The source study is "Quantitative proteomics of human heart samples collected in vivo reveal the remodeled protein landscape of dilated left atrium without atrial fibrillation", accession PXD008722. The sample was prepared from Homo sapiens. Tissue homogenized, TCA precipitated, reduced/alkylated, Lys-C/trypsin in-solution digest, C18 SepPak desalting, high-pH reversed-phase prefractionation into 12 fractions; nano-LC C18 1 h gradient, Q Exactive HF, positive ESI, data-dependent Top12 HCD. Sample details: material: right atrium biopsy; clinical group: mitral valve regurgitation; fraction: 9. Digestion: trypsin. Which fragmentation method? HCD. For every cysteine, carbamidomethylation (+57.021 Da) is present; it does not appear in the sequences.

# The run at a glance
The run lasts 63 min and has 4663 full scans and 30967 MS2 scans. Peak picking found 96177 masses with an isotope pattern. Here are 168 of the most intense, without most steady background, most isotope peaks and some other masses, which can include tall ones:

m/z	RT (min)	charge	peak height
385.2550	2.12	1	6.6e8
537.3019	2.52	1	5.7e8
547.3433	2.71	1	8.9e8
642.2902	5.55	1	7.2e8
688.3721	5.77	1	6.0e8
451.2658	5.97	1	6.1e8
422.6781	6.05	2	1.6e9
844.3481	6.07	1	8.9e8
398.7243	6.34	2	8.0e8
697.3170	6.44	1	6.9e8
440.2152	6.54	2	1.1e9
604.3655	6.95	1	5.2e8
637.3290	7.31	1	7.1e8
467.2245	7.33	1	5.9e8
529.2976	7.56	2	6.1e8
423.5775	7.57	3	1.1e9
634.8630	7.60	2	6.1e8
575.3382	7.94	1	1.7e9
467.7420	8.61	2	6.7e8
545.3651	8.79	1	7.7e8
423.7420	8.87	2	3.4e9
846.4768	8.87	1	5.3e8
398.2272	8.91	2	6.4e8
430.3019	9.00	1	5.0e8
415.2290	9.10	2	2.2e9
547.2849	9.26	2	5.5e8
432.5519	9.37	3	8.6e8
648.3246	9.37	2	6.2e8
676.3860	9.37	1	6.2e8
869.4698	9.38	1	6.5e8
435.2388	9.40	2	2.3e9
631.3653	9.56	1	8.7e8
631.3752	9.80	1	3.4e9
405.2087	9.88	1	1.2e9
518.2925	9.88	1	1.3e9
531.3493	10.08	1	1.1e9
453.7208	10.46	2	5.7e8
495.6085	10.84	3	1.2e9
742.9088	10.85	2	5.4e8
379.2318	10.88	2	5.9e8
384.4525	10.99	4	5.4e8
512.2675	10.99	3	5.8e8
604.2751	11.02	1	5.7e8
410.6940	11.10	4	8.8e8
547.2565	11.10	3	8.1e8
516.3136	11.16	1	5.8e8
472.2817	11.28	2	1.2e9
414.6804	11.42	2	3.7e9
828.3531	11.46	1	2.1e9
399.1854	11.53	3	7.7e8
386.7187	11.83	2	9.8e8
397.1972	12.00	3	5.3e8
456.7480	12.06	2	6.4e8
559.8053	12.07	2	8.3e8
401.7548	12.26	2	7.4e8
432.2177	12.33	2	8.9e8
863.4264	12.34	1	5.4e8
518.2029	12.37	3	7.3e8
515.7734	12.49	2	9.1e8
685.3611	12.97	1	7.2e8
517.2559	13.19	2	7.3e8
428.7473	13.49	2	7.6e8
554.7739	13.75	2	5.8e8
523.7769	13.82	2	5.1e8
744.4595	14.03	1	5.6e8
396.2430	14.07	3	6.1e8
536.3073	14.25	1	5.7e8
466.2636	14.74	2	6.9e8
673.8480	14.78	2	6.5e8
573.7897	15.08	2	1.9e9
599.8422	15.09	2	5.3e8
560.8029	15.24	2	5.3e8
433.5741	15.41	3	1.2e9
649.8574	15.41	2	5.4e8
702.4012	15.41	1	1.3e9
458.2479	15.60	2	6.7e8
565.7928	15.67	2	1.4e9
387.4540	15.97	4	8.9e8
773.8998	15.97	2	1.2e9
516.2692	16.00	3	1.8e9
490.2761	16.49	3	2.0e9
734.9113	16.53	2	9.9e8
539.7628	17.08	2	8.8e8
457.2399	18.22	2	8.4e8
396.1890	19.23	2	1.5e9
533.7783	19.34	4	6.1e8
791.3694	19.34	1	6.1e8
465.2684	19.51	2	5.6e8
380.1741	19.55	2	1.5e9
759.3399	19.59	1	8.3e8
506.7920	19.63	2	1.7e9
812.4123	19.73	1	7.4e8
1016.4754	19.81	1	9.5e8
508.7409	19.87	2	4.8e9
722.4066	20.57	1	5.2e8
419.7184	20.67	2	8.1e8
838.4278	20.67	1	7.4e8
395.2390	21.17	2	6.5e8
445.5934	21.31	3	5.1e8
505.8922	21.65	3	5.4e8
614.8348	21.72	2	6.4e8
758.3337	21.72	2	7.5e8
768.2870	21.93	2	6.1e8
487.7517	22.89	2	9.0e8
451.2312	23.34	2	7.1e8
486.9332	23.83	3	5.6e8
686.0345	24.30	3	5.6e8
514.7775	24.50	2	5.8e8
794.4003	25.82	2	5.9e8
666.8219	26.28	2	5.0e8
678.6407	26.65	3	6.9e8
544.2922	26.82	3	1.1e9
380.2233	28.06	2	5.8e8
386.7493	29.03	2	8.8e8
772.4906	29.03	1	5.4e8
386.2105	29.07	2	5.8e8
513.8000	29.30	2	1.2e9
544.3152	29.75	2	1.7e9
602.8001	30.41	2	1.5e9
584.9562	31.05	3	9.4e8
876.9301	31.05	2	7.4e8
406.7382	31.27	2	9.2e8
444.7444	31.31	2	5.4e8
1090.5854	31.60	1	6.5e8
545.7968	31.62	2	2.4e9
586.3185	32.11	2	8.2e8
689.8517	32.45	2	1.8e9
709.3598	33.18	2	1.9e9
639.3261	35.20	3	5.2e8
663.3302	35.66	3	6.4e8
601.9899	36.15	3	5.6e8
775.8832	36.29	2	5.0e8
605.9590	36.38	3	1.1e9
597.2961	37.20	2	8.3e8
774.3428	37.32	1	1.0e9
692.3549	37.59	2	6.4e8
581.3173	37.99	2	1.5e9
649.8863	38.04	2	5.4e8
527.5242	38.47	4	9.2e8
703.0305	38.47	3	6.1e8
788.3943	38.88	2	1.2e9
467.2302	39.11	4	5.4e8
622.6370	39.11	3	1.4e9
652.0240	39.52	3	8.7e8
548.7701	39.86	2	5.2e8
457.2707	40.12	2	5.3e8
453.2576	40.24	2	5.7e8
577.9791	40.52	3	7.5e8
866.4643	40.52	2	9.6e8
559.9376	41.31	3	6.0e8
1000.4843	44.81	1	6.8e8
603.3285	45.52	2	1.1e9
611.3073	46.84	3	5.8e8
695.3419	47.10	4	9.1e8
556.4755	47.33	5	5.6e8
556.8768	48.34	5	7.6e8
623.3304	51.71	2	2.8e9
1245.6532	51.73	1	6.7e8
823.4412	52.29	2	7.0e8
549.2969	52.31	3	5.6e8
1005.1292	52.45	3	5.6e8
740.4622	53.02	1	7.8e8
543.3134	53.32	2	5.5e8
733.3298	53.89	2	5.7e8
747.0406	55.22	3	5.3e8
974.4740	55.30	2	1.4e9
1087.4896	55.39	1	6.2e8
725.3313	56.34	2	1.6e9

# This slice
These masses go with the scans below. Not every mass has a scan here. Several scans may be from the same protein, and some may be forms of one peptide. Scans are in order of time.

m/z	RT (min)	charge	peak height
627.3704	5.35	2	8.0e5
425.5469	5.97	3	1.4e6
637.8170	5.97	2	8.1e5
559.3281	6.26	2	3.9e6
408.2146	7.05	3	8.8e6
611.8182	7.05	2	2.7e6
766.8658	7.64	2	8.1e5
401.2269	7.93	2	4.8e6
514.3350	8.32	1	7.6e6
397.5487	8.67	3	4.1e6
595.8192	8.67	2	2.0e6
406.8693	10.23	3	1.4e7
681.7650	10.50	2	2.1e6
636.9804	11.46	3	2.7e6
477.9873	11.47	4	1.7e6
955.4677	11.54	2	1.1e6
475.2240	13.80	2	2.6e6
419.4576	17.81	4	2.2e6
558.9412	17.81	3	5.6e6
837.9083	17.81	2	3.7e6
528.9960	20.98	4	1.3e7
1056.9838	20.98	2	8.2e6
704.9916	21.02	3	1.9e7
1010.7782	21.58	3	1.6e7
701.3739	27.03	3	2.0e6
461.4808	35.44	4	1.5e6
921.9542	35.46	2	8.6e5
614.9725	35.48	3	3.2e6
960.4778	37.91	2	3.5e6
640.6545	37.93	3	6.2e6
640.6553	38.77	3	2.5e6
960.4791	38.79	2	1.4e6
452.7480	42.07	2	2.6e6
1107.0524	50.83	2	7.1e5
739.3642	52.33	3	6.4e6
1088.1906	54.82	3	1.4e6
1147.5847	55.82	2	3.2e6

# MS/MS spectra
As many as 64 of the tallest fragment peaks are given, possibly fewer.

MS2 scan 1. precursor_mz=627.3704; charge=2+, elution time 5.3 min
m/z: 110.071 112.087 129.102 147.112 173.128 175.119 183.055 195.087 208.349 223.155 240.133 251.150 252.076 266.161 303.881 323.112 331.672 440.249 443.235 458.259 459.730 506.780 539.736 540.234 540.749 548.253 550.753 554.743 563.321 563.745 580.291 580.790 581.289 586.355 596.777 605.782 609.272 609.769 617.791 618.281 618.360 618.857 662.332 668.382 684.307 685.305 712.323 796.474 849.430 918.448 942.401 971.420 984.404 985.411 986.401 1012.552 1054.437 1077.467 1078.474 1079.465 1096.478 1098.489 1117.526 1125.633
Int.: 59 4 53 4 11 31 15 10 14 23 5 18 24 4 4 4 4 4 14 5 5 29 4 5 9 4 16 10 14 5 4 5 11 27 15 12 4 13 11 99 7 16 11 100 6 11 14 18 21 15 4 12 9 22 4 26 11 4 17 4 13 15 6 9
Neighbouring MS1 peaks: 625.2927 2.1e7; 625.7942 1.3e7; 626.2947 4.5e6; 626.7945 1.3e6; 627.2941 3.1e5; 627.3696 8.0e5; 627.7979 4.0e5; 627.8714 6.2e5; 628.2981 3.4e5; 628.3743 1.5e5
Candidate: KLSEKPKPNGR, secure
Fragment matches:
- y6, 668.382
- y1, 175.119
- y9 2+, 506.780
- b5, 586.355
- y9, 1012.552
- y7, 796.474
- p-NH3 2+, 618.857
- y10 2+, 563.321
- y4, 443.235
- y10, 1125.633
- p-H2O 2+, 618.360
- b4, 458.259
- immonium R-NH3, 112.087
- b4-H2O, 440.249

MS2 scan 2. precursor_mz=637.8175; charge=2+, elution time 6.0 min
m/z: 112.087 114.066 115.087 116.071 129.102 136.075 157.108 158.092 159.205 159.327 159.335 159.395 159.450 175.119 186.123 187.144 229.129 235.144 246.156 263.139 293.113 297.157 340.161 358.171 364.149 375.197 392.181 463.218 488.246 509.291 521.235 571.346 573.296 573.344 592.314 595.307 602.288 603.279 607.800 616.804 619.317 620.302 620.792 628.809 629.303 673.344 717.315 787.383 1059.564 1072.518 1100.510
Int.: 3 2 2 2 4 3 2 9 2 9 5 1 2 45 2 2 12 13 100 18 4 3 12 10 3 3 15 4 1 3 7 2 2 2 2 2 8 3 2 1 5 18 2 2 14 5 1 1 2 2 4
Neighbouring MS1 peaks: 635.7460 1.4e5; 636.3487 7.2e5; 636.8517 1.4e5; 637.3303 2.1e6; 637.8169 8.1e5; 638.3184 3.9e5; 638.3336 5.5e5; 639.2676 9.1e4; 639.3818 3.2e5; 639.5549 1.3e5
Candidate: KLCRDNPSER, probable
Fragment matches:
- y1, 175.119
- p-NH3 2+, 629.303
- y1-NH3, 158.092
- y5, 602.288
- b5, 673.344
- b9, 1100.510
- immonium R-NH3, 112.087
- y1-H2O, 157.108
- p-H2O 2+, 628.809
- a9, 1072.518
- y4, 488.246
- y6, 717.315
- b6, 787.383

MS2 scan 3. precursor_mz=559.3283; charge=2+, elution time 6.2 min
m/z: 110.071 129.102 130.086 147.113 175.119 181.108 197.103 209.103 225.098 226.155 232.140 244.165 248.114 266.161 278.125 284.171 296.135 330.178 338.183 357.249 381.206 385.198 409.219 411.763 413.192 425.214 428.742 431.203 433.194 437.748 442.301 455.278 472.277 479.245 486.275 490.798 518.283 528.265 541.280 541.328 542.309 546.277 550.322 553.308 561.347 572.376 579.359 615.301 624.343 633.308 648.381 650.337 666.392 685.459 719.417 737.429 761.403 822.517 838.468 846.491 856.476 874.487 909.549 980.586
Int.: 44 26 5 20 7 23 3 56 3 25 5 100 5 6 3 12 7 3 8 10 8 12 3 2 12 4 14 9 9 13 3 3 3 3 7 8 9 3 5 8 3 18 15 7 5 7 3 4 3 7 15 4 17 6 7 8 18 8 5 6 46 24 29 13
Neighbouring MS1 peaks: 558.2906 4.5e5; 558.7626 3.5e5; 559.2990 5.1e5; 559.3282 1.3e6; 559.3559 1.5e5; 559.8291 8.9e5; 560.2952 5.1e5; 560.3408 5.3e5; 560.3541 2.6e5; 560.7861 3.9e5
Candidate: HASHISKLPK, secure
Fragment matches:
- y2, 244.165
- b2, 209.103
- b8-H2O, 856.476
- immonium H, 110.071
- y8, 909.549
- y1-H2O, 129.102
- y2-H2O, 226.155
- b8, 874.487
- a2, 181.108
- y1, 147.113
- b7, 761.403
- b5, 546.277
- p-H2O 2+, 550.322
- b8-H2O 2+, 428.742
- b8 2+, 437.748
- y9, 980.586
- y3, 357.249
- a5, 518.283
- b4, 433.194
- b7 2+, 381.206
- y9 2+, 490.798
- y7, 822.517
- int SHI, 338.183
- b3, 296.135
- b9 2+, 486.275
- b6, 633.308
- y5, 572.376
- a8, 846.491
- y6, 685.459
- y1-NH3, 130.086
- int SHIS, 425.214
- b6-H2O, 615.301
- int SH, 225.098
- b3-H2O, 278.125
- y8 2+, 455.278
- int SH-CO, 197.103
- b5-H2O, 528.265
- int ASHI, 409.219
- int ISKL, 442.301
- y7 2+, 411.763

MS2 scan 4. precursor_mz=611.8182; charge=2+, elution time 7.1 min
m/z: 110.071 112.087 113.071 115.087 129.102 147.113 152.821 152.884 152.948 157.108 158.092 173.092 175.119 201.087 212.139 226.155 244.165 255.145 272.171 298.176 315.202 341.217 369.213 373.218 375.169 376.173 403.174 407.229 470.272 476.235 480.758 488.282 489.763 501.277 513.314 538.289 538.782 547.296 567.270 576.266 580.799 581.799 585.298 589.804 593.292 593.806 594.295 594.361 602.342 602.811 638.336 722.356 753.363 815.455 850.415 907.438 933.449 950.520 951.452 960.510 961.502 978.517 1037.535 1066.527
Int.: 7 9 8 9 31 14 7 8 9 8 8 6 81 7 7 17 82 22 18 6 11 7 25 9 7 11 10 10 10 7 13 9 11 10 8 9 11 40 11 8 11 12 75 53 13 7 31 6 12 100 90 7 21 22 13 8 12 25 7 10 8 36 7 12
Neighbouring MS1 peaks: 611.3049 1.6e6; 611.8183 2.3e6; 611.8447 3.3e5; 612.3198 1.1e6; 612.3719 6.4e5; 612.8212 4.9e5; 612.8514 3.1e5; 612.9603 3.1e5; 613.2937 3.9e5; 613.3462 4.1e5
Candidate: EALRN(deam)HQTPR, secure
Fragment matches:
- p-H2O 2+, 602.811
- y5, 638.336
- y1, 175.119
- b5, 585.298
- y9 2+, 547.296
- y2-NH3, 255.145
- y6, 753.363
- y2, 272.171
- b7, 850.415
- b8-H2O, 933.449
- y9-NH3 2+, 538.782
- b4, 470.272
- y4, 501.277
- immonium R-NH3, 112.087
- y3, 373.218
- y9-H2O 2+, 538.289
- y1-H2O, 157.108
- y1-NH3, 158.092
- immonium H, 110.071
- b2, 201.087
- b8 2+, 476.235
- b6, 722.356
- a2, 173.092

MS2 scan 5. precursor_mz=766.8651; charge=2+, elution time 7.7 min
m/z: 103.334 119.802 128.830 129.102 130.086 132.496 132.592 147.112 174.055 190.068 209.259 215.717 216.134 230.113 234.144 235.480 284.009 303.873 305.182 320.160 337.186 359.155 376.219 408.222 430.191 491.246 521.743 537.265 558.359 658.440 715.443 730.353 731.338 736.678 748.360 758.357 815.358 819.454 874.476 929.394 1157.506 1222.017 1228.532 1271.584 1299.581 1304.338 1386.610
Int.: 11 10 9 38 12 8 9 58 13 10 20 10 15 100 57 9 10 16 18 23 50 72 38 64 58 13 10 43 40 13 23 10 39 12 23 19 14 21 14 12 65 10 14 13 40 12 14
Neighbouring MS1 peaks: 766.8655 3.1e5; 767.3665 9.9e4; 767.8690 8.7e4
Candidate: NRQCQQNLDAASK, secure
Fragment matches:
- int AAS, 230.113
- b9, 1157.506
- y1, 147.112
- y2, 234.144
- b11, 1299.581
- y1-H2O, 129.102
- y4, 376.219
- p-NH3 2+, 758.357
- y3, 305.182
- y2-H2O, 216.134
- b6, 815.358
- b12, 1386.610
- b10, 1228.532
- y5, 491.246
- a11, 1271.584
- b7, 929.394
- y1-NH3, 130.086
- b8 2+, 521.743

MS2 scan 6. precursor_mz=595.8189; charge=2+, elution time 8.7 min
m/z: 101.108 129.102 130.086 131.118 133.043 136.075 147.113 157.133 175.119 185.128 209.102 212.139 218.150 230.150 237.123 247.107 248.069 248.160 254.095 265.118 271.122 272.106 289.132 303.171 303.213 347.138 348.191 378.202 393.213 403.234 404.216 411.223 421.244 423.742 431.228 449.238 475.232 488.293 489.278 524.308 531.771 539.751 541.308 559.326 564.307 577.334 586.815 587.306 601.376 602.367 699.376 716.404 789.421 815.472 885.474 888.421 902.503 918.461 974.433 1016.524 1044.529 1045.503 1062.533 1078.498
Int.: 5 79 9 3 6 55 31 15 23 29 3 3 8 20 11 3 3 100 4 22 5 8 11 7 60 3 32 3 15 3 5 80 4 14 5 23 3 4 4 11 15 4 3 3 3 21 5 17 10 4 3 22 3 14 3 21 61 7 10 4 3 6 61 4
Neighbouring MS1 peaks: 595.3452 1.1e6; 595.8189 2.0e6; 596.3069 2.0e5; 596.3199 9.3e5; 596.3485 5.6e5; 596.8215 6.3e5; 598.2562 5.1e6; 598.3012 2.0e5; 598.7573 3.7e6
Candidate: KCSVNLAN(deam)KR, probable / KCSVN(deam)LANKR, outside chance
Positional isomers that this scan does not fully resolve.
Fragment matches (top candidate):
- y8, 902.503
- y9, 1062.533
- y2, 303.213
- y1, 175.119
- y6, 716.404
- b8, 888.421
- p-NH3 2+, 587.306
- y9 2+, 531.771
- y7, 815.472
- b2, 289.132
- b2-NH3, 272.106
- immonium C(cam), 133.043
- y9-NH3, 1045.503
- a1, 101.108
- p-H2O 2+, 586.815
- b2-H2O, 271.122
- b9, 1016.524
- y5, 602.367
- y4, 489.278
- int CSV, 347.138
- y8-NH3, 885.474
- y9-H2O, 1044.529
- b4, 475.232
- y6-NH3, 699.376

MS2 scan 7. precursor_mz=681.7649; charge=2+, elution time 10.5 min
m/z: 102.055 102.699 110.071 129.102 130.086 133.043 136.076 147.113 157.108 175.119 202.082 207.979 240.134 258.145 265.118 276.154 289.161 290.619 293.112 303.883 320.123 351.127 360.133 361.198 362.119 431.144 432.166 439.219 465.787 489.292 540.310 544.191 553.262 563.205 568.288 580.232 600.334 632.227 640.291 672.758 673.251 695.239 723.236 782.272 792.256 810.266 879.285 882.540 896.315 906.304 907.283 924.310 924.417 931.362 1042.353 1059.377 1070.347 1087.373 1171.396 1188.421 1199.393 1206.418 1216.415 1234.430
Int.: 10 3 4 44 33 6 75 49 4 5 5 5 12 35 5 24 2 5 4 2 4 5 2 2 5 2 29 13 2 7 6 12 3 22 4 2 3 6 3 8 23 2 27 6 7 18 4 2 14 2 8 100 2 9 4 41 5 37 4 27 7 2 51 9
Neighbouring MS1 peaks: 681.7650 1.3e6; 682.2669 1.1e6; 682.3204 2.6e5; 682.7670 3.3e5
Candidate: RCDMCSNYEK, secure
Fragment matches:
- b7, 924.310
- immonium Y, 136.076
- b9, 1216.415
- y1, 147.113
- y1-H2O, 129.102
- a8, 1059.377
- b8, 1087.373
- y2-H2O, 258.145
- y1-NH3, 130.086
- b3, 432.166
- a9, 1188.421
- b5, 723.236
- y2, 276.154
- p-NH3 2+, 673.251
- b4, 563.205
- b6, 810.266
- a7, 896.315
- y3, 439.219
- b8 2+, 544.191
- immonium E, 102.055
- y7, 931.362
- b7-NH3, 907.283
- p-H2O 2+, 672.758
- b9-NH3, 1199.393
- b6-H2O, 792.256
- a6, 782.272
- immonium C(cam), 133.043
- b8-NH3, 1070.347
- int SN, 202.082
- int YE-CO, 265.118
- b5 2+, 362.119
- int YE, 293.112
- y4, 553.262
- y5, 640.291
- a5, 695.239
- b7-H2O, 906.304
- y9, 1206.418

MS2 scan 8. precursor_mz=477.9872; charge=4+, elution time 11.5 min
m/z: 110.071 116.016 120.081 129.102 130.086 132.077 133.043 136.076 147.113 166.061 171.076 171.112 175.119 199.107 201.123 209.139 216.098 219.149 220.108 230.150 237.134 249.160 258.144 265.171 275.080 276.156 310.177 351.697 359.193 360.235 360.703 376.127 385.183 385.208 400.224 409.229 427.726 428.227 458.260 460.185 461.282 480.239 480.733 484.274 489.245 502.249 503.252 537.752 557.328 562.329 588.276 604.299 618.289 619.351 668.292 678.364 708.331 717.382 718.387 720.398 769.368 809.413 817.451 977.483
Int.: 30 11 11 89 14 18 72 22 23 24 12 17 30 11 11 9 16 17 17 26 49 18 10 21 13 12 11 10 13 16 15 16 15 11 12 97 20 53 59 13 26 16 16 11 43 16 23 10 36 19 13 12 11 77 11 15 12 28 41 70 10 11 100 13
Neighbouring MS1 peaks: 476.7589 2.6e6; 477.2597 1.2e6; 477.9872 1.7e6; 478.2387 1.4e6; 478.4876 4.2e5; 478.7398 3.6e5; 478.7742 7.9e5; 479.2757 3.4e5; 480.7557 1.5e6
Candidate: TKEVVCTNCPTGTTGKR, secure
Fragment matches:
- y8, 817.451
- y8 2+, 409.229
- y6, 619.351
- immonium C(cam), 133.043
- y7, 720.398
- b4, 458.260
- y9 2+, 489.245
- b5, 557.328
- y1, 175.119
- b2, 230.150
- y4, 461.282
- y5, 562.329
- int PT-CO, 171.112
- int TN, 216.098
- y3, 360.235
- y9-H2O 2+, 480.239
- y9-NH3 2+, 480.733
- int CTN, 376.127
- y7 2+, 360.703
- y11-NH3 2+, 588.276
- y9, 977.483
- b3, 359.193
- int NC, 275.080
- y8-H2O 2+, 400.224
- int PT, 199.107
- y12-NH3 2+, 668.292
- y6 2+, 310.177
- int KE, 258.144
- y7-H2O 2+, 351.697
- y10-NH3 2+, 537.752

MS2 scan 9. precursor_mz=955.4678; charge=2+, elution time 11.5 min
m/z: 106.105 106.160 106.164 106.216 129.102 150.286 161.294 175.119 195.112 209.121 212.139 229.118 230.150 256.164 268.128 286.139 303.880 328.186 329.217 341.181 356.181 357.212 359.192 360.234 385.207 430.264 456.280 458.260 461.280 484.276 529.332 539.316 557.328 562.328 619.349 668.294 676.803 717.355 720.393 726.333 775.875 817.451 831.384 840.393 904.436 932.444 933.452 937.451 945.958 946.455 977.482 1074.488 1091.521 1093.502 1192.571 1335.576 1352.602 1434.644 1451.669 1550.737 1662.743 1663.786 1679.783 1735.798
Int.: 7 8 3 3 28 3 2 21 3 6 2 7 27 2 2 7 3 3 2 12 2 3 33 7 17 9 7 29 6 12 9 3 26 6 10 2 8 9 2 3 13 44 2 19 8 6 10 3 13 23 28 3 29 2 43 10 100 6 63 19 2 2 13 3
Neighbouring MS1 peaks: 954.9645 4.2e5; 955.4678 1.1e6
Candidate: TKEVVCTNCPTGTTGKR at M+1, secure
Fragment matches:
- y12, 1352.602
- y13, 1451.669
- y8, 817.451
- y11, 1192.571
- b3, 359.192
- b4, 458.260
- y10, 1091.521
- y9, 977.482
- b2, 230.150
- b5, 557.328
- p-NH3 2+, 946.455
- y1, 175.119
- y14, 1550.737
- y15 2+, 840.393
- y15, 1679.783
- p-H2O 2+, 945.958
- y14 2+, 775.875
- b3-H2O, 341.181
- b8 isotope, 933.452
- y12-NH3, 1335.576
- y6, 619.349
- a4, 430.264
- a5, 529.332
- b6, 717.355
- y16 2+, 904.436
- y12 2+, 676.803
- int EV, 229.118
- int KEVV, 456.280
- y3, 360.234
- y5, 562.328
- b8, 932.444
- y4, 461.280
- y13-NH3, 1434.644
- y13 2+, 726.333
- int EVV, 328.186
- int KEV, 357.212
- b5-H2O, 539.316
- y15-NH3, 1662.743
- b2-H2O, 212.139
- y15-H2O 2+, 831.384
- y12-NH3 2+, 668.294
- y7, 720.393

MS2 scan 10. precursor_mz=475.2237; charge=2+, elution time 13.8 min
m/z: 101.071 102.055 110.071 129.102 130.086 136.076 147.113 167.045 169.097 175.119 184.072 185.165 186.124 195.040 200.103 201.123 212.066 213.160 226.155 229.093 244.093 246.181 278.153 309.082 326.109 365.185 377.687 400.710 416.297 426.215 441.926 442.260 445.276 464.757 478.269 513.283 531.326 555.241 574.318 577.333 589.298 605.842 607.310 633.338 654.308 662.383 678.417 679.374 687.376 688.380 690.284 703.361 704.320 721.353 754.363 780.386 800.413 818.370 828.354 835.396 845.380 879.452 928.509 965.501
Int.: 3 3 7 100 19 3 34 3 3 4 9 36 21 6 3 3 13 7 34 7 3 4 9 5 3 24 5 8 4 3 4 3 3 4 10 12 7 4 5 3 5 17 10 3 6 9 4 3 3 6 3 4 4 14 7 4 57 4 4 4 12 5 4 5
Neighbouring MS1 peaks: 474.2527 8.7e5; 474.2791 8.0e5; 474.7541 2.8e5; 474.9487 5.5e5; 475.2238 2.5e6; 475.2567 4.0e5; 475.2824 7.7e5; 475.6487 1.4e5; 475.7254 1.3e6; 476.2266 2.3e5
Candidate: NNNELSMK, secure
Fragment matches:
- y1-H2O, 129.102
- y1, 147.113
- y3, 365.185
- y1-NH3, 130.086
- y6, 721.353
- b2-NH3, 212.066
- y4, 478.269
- y5, 607.310
- y2, 278.153
- b2, 229.093
- y5-H2O, 589.298
- y7, 835.396
- y6-NH3, 704.320
- y7-NH3, 818.370
- b3-NH3, 326.109
- immonium E, 102.055

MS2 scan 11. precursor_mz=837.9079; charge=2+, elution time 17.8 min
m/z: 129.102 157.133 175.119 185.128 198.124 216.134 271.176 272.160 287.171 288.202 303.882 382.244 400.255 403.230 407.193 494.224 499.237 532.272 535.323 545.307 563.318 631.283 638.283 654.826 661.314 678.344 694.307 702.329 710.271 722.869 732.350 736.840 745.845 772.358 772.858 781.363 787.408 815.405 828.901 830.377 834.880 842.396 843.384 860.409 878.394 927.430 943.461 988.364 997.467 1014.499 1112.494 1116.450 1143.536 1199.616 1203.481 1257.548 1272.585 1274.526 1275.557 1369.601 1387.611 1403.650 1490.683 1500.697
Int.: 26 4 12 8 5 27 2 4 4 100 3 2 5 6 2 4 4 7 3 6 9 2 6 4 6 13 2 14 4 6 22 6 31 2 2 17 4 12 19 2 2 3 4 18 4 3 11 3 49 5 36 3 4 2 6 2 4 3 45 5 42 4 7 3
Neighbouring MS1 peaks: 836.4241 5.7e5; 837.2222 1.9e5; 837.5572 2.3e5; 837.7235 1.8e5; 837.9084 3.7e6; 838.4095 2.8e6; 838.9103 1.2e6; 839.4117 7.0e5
Candidate: IASKYDHQAEEDLR, secure
Fragment matches:
- y2, 288.202
- y8, 997.467
- y10, 1275.557
- b12, 1387.611
- y9, 1112.494
- y12 2+, 745.845
- int SK, 216.134
- y6, 732.350
- p-H2O 2+, 828.901
- y7, 860.409
- y13 2+, 781.363
- y11 2+, 702.329
- b6, 678.344
- y1, 175.119
- b7, 815.405
- b8, 943.461
- b5, 563.318
- b2, 185.128
- y4, 532.272
- y12, 1490.683
- y10 2+, 638.283
- y5, 661.314
- b5-H2O, 545.307
- y3, 403.230
- y12-H2O 2+, 736.840
- b9, 1014.499
- b12-H2O, 1369.601
- int SK-H2O, 198.124
- b4, 400.255
- int SKYD, 494.224
- b10, 1143.536
- a2, 157.133
- a7, 787.408
- y7-NH3, 843.384
- b11, 1272.585
- y11, 1403.650
- int ASK, 287.171
- y8 2+, 499.237
- b3, 272.160
- b13, 1500.697
- y7-H2O, 842.396
- a5, 535.323
- b4-H2O, 382.244
- y2-NH3, 271.176
- b12 2+, 694.307
- y10-H2O, 1257.548
- y13-NH3 2+, 772.858
- int KYD, 407.193
- y13-H2O 2+, 772.358

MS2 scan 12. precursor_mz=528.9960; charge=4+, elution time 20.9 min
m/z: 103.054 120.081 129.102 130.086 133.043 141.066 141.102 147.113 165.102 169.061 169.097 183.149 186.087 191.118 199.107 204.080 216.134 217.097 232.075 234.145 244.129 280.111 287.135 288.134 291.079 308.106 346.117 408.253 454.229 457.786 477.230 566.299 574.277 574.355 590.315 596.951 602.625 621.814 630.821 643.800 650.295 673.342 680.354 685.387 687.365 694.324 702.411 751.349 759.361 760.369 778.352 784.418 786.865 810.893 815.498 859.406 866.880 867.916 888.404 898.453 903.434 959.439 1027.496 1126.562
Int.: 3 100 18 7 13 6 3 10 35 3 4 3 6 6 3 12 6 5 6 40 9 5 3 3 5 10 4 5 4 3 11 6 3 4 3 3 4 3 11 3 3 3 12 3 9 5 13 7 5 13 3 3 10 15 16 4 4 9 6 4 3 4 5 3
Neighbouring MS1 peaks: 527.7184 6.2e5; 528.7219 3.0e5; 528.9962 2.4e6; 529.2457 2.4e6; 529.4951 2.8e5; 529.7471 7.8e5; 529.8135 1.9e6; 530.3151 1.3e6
Candidate: FCANTCVECRKPIGADSK, secure
Fragment matches:
- immonium F, 120.081
- y2, 234.145
- y1-H2O, 129.102
- y14 2+, 810.893
- y13 2+, 760.369
- immonium C(cam), 133.043
- int CA-CO, 204.080
- y12 2+, 680.354
- y5, 477.230
- y11 2+, 630.821
- y1, 147.113
- b2, 308.106
- y7, 687.365
- y15 2+, 867.916
- y1-NH3, 130.086
- int AN, 186.087
- int CA, 232.075
- y10 2+, 566.299
- y2-H2O, 216.134
- a2, 280.111
- y15-NH3 2+, 859.406
- int PIGAD, 454.229
- int CAN, 346.117
- y16 3+, 602.625
- int ECRK, 574.277
- int ANT, 287.135
- y16 2+, 903.434
- y6, 590.315
- y11-H2O 2+, 621.814
Probably mixed in: SGVIQDALKK, 2+, precursor 529.81. Ions: b3 244.129, y5 574.355, y6 702.411, b8 784.418, y7 815.498

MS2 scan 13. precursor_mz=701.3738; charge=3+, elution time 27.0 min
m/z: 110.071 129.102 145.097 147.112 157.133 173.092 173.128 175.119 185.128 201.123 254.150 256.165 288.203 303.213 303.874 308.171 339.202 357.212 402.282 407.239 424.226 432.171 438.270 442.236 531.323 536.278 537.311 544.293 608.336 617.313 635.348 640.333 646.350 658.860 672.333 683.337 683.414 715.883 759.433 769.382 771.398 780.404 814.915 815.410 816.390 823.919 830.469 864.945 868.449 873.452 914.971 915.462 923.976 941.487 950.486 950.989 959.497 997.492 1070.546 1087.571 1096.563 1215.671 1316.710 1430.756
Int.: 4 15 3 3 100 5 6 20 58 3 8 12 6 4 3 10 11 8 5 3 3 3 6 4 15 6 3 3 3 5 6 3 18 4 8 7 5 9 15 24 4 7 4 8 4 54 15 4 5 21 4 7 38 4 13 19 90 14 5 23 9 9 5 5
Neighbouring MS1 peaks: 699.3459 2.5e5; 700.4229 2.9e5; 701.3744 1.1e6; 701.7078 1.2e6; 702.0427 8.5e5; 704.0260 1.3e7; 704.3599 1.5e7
Candidate: AIATVSENTKQEAIDEVKR, secure
Fragment matches:
- a2, 157.133
- b2, 185.128
- y14 2+, 823.919
- y16 2+, 923.976
- y9, 1087.571
- y15 2+, 873.452
- y1, 175.119
- y17-NH3 2+, 950.989
- y5, 646.350
- y4, 531.323
- y7, 830.469
- y6, 759.433
- y17-H2O 2+, 950.486
- b3, 256.165
- b4-H2O, 339.202
- y12 2+, 715.883
- y10, 1215.671
- y14-NH3 2+, 815.410
- b4, 357.212
- y13 2+, 780.404
- y16-NH3 2+, 915.462
- b5-H2O, 438.270
- int TV-CO, 173.128
- int AT, 173.092
- y3, 402.282
- y9-NH3, 1070.546
- y11, 1316.710
- y12, 1430.756
- y15-NH3 2+, 864.945
- y11 2+, 658.860
- y13-H2O 2+, 771.398
- y2, 303.213
- y16-H2O 2+, 914.971
- y14-H2O 2+, 814.915
- y9 2+, 544.293
- int TV, 201.123
- int AT-CO, 145.097
- y10 2+, 608.336
- int SENT, 432.171

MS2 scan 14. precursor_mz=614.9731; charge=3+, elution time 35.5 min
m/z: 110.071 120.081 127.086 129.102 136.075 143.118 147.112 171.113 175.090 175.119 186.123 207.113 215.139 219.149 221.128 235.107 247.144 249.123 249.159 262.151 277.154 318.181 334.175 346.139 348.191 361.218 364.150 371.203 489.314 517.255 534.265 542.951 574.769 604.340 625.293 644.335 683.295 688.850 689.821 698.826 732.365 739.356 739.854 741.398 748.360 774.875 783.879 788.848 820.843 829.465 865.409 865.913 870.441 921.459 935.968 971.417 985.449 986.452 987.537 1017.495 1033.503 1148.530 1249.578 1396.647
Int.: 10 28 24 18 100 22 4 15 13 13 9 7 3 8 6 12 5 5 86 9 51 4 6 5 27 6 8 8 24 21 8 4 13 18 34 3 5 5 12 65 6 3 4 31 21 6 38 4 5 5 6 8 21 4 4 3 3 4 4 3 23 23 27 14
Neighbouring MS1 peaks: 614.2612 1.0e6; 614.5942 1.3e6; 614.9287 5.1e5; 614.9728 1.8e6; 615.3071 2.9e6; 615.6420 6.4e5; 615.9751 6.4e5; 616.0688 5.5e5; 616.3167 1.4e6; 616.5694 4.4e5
Candidate: LYAVFTDYEHDKVSR, secure
Fragment matches:
- immonium Y, 136.075
- a2, 249.159
- y11 2+, 698.826
- b2, 277.154
- y13 2+, 783.879
- y10 2+, 625.293
- y6, 741.398
- immonium F, 120.081
- y10, 1249.578
- b3, 348.191
- y4, 489.314
- y8, 1033.503
- y9, 1148.530
- int AV-CO, 143.118
- y8 2+, 517.255
- y7, 870.441
- y12 2+, 748.360
- y5, 604.340
- int AV, 171.113
- y11, 1396.647
- y1, 175.119
- y9 2+, 574.769
- int YA, 235.107
- y11-H2O 2+, 689.821
- immonium H, 110.071
- y2, 262.151
- y6 2+, 371.203
- int VF-CO, 219.149
- y14 2+ isotope, 865.913
- int FTD, 364.150
- int YA-CO, 207.113
- y3, 361.218
- int FT-CO, 221.128
- y14 2+, 865.409
- y13-H2O 2+, 774.875
- int YAV, 334.175
- int FT, 249.123
- int VF, 247.144
- int FTD-H2O, 346.139
- int AVF, 318.181
- y12-NH3 2+, 739.854
- y12-H2O 2+, 739.356

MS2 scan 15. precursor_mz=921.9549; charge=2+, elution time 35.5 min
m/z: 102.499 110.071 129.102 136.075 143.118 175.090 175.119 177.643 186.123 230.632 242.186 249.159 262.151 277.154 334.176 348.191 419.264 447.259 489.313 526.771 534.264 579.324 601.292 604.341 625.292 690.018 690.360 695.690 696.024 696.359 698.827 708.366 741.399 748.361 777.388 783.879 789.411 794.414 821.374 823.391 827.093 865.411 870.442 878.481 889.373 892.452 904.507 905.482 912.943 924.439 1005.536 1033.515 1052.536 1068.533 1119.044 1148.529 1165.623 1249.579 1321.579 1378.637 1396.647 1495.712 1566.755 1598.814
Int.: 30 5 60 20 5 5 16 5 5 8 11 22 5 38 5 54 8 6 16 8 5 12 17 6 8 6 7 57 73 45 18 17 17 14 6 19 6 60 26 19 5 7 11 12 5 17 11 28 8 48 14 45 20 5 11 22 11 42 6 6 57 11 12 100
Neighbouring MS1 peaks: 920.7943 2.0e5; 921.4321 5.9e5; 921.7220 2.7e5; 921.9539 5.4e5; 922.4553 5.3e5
The same neutral mass as scan 14, at another charge and at about the same time. The peaks in common include scan 14's y9, y10, y10 2+, y11, y11 2+, y12 2+, y13 2+ and y14 2+.
Candidate: LYAVFTDYEHDKVSR, secure
Fragment matches:
- y11, 1396.647
- b3, 348.191
- y10, 1249.579
- b2, 277.154
- y9, 1148.529
- a2, 249.159
- immonium Y, 136.075
- y13 2+, 783.879
- y11 2+, 698.827
- y6, 741.399
- y4, 489.313
- y1, 175.119
- y12 2+, 748.361
- y13, 1566.755
- y7, 870.442
- y12, 1495.712
- p-H2O 2+, 912.943
- y10 2+, 625.292
- a4, 419.264
- y14 2+, 865.411
- b4, 447.259
- y11-H2O, 1378.637
- y5, 604.341
- immonium H, 110.071
- int YAV, 334.176
- y2, 262.151

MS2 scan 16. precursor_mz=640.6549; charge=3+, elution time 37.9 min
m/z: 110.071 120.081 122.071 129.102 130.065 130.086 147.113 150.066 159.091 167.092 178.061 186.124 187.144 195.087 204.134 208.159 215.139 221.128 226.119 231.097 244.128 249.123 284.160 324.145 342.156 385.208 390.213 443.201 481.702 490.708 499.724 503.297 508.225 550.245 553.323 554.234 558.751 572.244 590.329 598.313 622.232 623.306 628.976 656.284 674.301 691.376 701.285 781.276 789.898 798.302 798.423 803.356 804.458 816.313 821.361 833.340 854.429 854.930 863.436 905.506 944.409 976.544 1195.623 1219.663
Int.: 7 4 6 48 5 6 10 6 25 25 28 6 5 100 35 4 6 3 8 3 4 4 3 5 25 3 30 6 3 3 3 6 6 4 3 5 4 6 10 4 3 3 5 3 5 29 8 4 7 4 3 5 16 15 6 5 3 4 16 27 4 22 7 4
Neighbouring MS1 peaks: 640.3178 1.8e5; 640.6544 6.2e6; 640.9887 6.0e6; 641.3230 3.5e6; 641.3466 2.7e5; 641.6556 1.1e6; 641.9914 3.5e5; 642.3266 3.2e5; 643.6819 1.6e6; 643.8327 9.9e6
Candidate: GHFTEEDKATITSLWGK, secure
Fragment matches:
- b2, 195.087
- y1-H2O, 129.102
- y2, 204.134
- y3, 390.213
- y6, 691.376
- y8, 905.506
- a2, 167.092
- immonium W, 159.091
- b3, 342.156
- y9, 976.544
- y15 2+, 863.436
- y7, 804.458
- b7, 816.313
- y1, 147.113
- y5, 590.329
- b6, 701.285
- y14 2+, 789.898
- immonium H, 110.071
- y1-NH3, 130.086
- y2-H2O, 186.124
- int TI, 215.139
- y4, 503.297
- b4, 443.201
- b9 2+, 508.225
- b5, 572.244
- b3-H2O, 324.145
- b5-H2O, 554.234
- int TI-CO, 187.144
- y15-NH3 2+, 854.930
- b10 2+, 558.751
- b7-H2O, 798.302
- int DK, 244.128
- b8, 944.409
- immonium F, 120.081
- int FT, 249.123
- y11, 1219.663
- int FT-CO, 221.128
- y15-H2O 2+, 854.429
- int TE, 231.097

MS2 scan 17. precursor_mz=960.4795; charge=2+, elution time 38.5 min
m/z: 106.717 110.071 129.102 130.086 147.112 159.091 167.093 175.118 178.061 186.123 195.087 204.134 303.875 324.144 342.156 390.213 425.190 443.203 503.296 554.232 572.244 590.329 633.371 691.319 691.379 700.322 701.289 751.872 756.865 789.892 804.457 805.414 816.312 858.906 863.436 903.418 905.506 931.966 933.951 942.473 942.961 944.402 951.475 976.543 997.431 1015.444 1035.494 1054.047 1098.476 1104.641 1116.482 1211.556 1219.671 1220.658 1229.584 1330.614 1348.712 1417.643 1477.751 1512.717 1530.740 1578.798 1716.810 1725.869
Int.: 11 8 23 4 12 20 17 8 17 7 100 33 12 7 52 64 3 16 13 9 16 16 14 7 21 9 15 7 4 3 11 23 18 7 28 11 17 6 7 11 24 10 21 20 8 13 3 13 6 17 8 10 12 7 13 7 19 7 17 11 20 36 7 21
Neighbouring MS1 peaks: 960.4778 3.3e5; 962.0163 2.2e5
Same neutral mass as scan 16, at another charge. Recurring here: scan 16's y4, y5, y6, y7, y8, y9, y11 and y15 2+.
Candidate: GHFTEEDKATITSLWGK, secure
Fragment matches:
- b2, 195.087
- y3, 390.213
- b3, 342.156
- y14, 1578.798
- y2, 204.134
- y15 2+, 863.436
- y1-H2O, 129.102
- p-H2O 2+, 951.475
- y6, 691.379
- y15, 1725.869
- y9, 976.543
- b14, 1530.740
- immonium W, 159.091
- y12, 1348.712
- b7, 816.312
- y13, 1477.751
- y10, 1104.641
- a2, 167.093
- y8, 905.506
- y5, 590.329
- b4, 443.203
- b5, 572.244
- b6, 701.289
- b11, 1229.584
- b9, 1015.444
- y4, 503.296
- y1, 147.112
- y11, 1219.671
- y7, 804.457
- b14-H2O, 1512.717
- b8, 944.402
- b11-H2O, 1211.556
- b5-H2O, 554.232
- b13-H2O 2+, 700.322
- b9-H2O, 997.431
- b10, 1116.482
- immonium H, 110.071
- b13, 1417.643
- b3-H2O, 324.144
- b12, 1330.614
- y2-H2O, 186.123
- b15, 1716.810
- b15 2+, 858.906
- b10-H2O, 1098.476
- y16 2+, 931.966
- y1-NH3, 130.086
- b14-H2O 2+, 756.865
- b4-H2O, 425.190

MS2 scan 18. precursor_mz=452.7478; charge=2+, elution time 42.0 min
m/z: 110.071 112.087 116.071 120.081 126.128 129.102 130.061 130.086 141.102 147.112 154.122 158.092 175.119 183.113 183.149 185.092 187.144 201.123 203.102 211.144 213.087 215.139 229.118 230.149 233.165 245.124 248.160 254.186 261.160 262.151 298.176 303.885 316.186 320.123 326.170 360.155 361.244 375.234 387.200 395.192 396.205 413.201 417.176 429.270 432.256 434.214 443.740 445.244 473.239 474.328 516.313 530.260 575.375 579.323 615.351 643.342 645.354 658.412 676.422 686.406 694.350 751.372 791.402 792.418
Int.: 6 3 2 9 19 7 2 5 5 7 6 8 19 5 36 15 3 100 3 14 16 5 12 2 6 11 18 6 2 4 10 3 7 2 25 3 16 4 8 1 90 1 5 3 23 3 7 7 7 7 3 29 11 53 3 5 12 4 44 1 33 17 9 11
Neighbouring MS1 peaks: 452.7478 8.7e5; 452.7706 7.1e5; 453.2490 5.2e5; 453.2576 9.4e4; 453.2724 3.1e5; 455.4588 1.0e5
Candidate: LPW(diox)TLSR, uncertain / LW(diox)PTLSR, outside chance
The order of two neighbouring residues is in doubt.
Fragment matches (top candidate):
- y6 2+, 396.205
- a2, 183.149
- y5, 694.350
- b4, 530.260
- y1, 175.119
- b2, 211.144
- y2-NH3, 245.124
- y6, 791.402
- y6-H2O 2+, 387.200
- y1-NH3, 158.092
- p-H2O 2+, 443.740
- b5, 643.342
- int PW(diox)T, 417.176
- y3, 375.234
- y2, 262.151
- a5, 615.351
- immonium R-NH3, 112.087

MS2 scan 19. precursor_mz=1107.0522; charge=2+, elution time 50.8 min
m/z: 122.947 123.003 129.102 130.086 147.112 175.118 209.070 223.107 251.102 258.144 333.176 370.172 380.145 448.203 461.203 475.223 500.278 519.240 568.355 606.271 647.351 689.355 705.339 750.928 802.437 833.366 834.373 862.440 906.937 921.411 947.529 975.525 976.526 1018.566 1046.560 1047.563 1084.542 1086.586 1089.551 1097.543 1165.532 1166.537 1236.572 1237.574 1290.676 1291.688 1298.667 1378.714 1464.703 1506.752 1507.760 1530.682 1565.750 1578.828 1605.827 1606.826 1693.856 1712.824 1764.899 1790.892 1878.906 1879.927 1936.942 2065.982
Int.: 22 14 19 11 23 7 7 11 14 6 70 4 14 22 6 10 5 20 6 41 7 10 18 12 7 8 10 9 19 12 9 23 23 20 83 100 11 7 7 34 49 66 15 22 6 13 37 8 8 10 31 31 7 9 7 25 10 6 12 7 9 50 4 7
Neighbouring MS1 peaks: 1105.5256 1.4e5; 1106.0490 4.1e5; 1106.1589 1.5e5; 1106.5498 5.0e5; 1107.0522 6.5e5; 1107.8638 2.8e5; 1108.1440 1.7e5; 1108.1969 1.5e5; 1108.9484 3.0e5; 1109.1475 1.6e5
Candidate: TREIFTNLAPFSEVSADGEK at M+2, secure
Fragment matches:
- b9 isotope, 1047.563
- b9, 1046.560
- y3, 333.176
- y11 isotope, 1166.537
- y11, 1165.532
- y6, 606.271
- p-NH3 2+, 1097.543
- b13 isotope, 1507.760
- b14 isotope, 1606.826
- y1, 147.112
- b8, 975.525
- b8 isotope, 976.526
- y12 isotope, 1237.574
- y4, 448.203
- y5, 519.240
- a9, 1018.566
- y1-H2O, 129.102
- y7, 705.339
- y12, 1236.572
- b11 isotope, 1291.688
- y9, 921.411
- y1-NH3, 130.086
- b13, 1506.752
- b12 2+, 689.355
- y8, 834.373
- b7, 862.440
- a8, 947.529
- b17, 1878.906
- b14, 1605.827
- b5, 647.351
- y2-H2O, 258.144
- b11, 1290.676
- int PFSE, 461.203
- b4, 500.278
- b3-NH3, 370.172

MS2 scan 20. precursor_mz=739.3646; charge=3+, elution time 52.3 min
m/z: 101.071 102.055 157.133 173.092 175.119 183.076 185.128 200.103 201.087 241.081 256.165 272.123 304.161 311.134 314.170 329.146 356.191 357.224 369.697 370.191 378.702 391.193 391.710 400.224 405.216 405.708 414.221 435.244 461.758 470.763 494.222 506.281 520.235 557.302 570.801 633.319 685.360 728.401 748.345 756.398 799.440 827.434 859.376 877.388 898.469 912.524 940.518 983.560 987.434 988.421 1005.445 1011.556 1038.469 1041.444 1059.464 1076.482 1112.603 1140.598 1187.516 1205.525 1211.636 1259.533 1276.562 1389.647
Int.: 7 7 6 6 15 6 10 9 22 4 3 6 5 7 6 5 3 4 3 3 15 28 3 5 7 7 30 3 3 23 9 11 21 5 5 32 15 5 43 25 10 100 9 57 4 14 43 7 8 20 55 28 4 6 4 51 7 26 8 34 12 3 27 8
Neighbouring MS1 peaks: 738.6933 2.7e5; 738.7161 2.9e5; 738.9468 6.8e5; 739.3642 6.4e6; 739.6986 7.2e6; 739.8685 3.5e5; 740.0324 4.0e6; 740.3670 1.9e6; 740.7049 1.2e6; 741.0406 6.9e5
Candidate: SLREAQAALAEAQEDLESER, secure
Fragment matches:
- b8, 827.434
- y7, 877.388
- y8, 1005.445
- y9, 1076.482
- b9, 940.518
- y6, 748.345
- y10, 1205.525
- y5, 633.319
- b8 2+, 414.221
- b10, 1011.556
- y3, 391.193
- y11, 1276.562
- b11, 1140.598
- b7, 756.398
- b9 2+, 470.763
- int EA, 201.087
- y4, 520.235
- y8-NH3, 988.421
- b7 2+, 378.702
- b6, 685.360
- y1, 175.119
- a9, 912.524
- b12, 1211.636
- b10 2+, 506.281
- a8, 799.440
- int AL, 185.128
- int AQ, 200.103
- y7-H2O, 859.376
- y8-H2O 2+, 494.222
- y12, 1389.647
- y10-H2O, 1187.516
- y8-H2O, 987.434
- immonium Q, 101.071
- a10, 983.560
- immonium E, 102.055
- a11, 1112.603
- b8-H2O 2+, 405.216
- int EAQ-H2O, 311.134
- b8-NH3 2+, 405.708
- int AL-CO, 157.133
- int EA-H2O, 183.076
- int EA-CO, 173.092
- int AEA, 272.123
- int LAE, 314.170
- y2, 304.161
- int EAQ, 329.146
- b5, 557.302
- b11 2+, 570.801
- a7, 728.401
- b3, 357.224
- y9-NH3, 1059.464
- b9-H2O 2+, 461.758
- b7-NH3 2+, 370.191
- int AAL, 256.165
- y11-NH3, 1259.533
- b7-H2O 2+, 369.697

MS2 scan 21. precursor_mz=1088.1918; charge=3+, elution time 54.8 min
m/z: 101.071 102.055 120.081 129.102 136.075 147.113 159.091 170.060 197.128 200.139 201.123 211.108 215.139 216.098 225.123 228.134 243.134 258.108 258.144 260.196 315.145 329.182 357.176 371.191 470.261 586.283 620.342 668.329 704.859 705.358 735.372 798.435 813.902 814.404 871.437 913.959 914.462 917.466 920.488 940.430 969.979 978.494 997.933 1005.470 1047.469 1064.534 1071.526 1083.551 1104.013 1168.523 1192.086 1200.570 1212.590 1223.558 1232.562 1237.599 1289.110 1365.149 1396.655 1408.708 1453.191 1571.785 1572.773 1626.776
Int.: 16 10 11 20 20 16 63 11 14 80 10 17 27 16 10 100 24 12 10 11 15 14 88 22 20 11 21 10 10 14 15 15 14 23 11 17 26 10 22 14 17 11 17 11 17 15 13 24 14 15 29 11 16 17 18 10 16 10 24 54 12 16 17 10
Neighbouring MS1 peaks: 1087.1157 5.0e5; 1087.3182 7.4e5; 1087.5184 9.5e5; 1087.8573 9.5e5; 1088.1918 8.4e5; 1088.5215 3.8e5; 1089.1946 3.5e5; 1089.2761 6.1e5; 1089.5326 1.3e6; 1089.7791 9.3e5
Candidate: NLELSQIQEIVDCM(ox)YPVEYGKDSCIIK at M+2, uncertain / NLELSQIQ(deam)EIVDCM(ox)YPVEYGKDSCIIK at M+1, uncertain
The extra dalton could be deamidation or an isotope peak.
Fragment matches (top candidate):
- b2, 228.134
- b3, 357.176
- a2, 200.139
- y12, 1408.708
- int LE-CO, 215.139
- int LE, 243.134
- y9, 1083.551
- y8, 920.488
- int IQE, 371.191
- y5, 620.342
- y1-H2O, 129.102
- b4, 470.261
- immonium Y, 136.075
- b2-NH3, 211.108
- y20-NH3 2+, 1223.558
- y13, 1571.785
- y10, 1212.590
- y1, 147.113
- immonium Q, 101.071
- int SQ, 216.098
- b7, 798.435
- y6, 735.372
- y12 2+ isotope, 705.358
- a3, 329.182
- int PV, 197.128
- int QE, 258.108
- y2, 260.196
- y12 2+, 704.859
- immonium E, 102.055
- b6-NH3, 668.329
- int LE-H2O, 225.123
- int LS, 201.123

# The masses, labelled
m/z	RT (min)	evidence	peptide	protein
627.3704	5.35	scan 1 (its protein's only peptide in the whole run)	KLSEKPKPNGR	MTDH (rests on one peptide)
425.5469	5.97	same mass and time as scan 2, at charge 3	KLCRDNPSER	PRKG1
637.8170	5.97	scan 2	KLCRDNPSER	PRKG1
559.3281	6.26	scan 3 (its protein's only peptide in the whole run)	HASHISKLPK	PARP1 (rests on one peptide)
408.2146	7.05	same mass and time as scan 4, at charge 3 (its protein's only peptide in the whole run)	EALRN(deam)HQTPR	EARS2 (rests on one peptide)
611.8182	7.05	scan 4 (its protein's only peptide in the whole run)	EALRN(deam)HQTPR	EARS2 (rests on one peptide)
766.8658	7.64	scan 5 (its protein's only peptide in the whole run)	NRQCQQNLDAASK	MAD1L1 (rests on one peptide)
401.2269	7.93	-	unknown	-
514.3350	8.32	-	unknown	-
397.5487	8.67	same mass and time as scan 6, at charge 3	KCSVNLAN(deam)KR (site uncertain)	FHL1 (or a close relative)
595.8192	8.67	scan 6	KCSVNLAN(deam)KR (site uncertain)	FHL1 (or a close relative)
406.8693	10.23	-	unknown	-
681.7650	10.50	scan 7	RCDMCSNYEK	RABEP1
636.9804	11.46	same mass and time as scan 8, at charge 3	TKEVVCTNCPTGTTGKR	LAMC1
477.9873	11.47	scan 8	TKEVVCTNCPTGTTGKR	LAMC1
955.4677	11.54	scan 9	TKEVVCTNCPTGTTGKR at M+1	LAMC1
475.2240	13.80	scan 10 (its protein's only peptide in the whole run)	NNNELSMK	PXDN (rests on one peptide)
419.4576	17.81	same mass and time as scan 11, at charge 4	IASKYDHQAEEDLR	CNN3
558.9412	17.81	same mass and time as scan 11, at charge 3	IASKYDHQAEEDLR	CNN3
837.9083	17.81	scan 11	IASKYDHQAEEDLR	CNN3
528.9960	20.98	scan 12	FCANTCVECRKPIGADSK	FHL1 (or a close relative)
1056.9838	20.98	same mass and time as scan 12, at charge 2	FCANTCVECRKPIGADSK	FHL1 (or a close relative)
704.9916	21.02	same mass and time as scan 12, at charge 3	FCANTCVECRKPIGADSK	FHL1 (or a close relative)
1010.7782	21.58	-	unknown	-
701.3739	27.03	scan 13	AIATVSENTKQEAIDEVKR	RABEP1
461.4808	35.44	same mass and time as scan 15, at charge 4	LYAVFTDYEHDKVSR	PNPT1
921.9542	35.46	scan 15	LYAVFTDYEHDKVSR	PNPT1
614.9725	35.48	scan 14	LYAVFTDYEHDKVSR	PNPT1
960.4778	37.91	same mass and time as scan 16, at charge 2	GHFTEEDKATITSLWGK	HBG1 (or a close relative)
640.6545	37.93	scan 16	GHFTEEDKATITSLWGK	HBG1 (or a close relative)
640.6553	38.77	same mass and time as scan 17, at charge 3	GHFTEEDKATITSLWGK	HBG1 (or a close relative)
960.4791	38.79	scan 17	GHFTEEDKATITSLWGK	HBG1 (or a close relative)
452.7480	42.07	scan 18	LPW(diox)TLSR (uncertain)	-
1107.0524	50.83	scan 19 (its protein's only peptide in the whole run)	TREIFTNLAPFSEVSADGEK at M+2	DENND10 (or a close relative) (rests on one peptide)
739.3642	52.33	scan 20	SLREAQAALAEAQEDLESER	MYH14
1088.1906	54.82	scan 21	NLELSQIQEIVDCM(ox)YPVEYGKDSCIIK at M+2 (uncertain)	PRKG1
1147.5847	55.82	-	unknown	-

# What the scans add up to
- Scans 2 and 21: 2 peptides of cGMP-dependent protein kinase 1 (PRKG1, Q13976). These scans cover residues 106-132 and 593-602 of its 671 residues.
- Scans 6 and 12: 2 peptides of Isoform 5 of Four and a half LIM domains protein 1 (FHL1, Q13642-5). These scans cover residues 51-68 and 270-279 of its 296 residues. Each could also come from a close relative.
- Scans 7 and 13: 2 peptides of Rab GTPase-binding effector protein 1 (RABEP1, Q15276). These scans cover residues 90-108 and 532-541 of its 862 residues.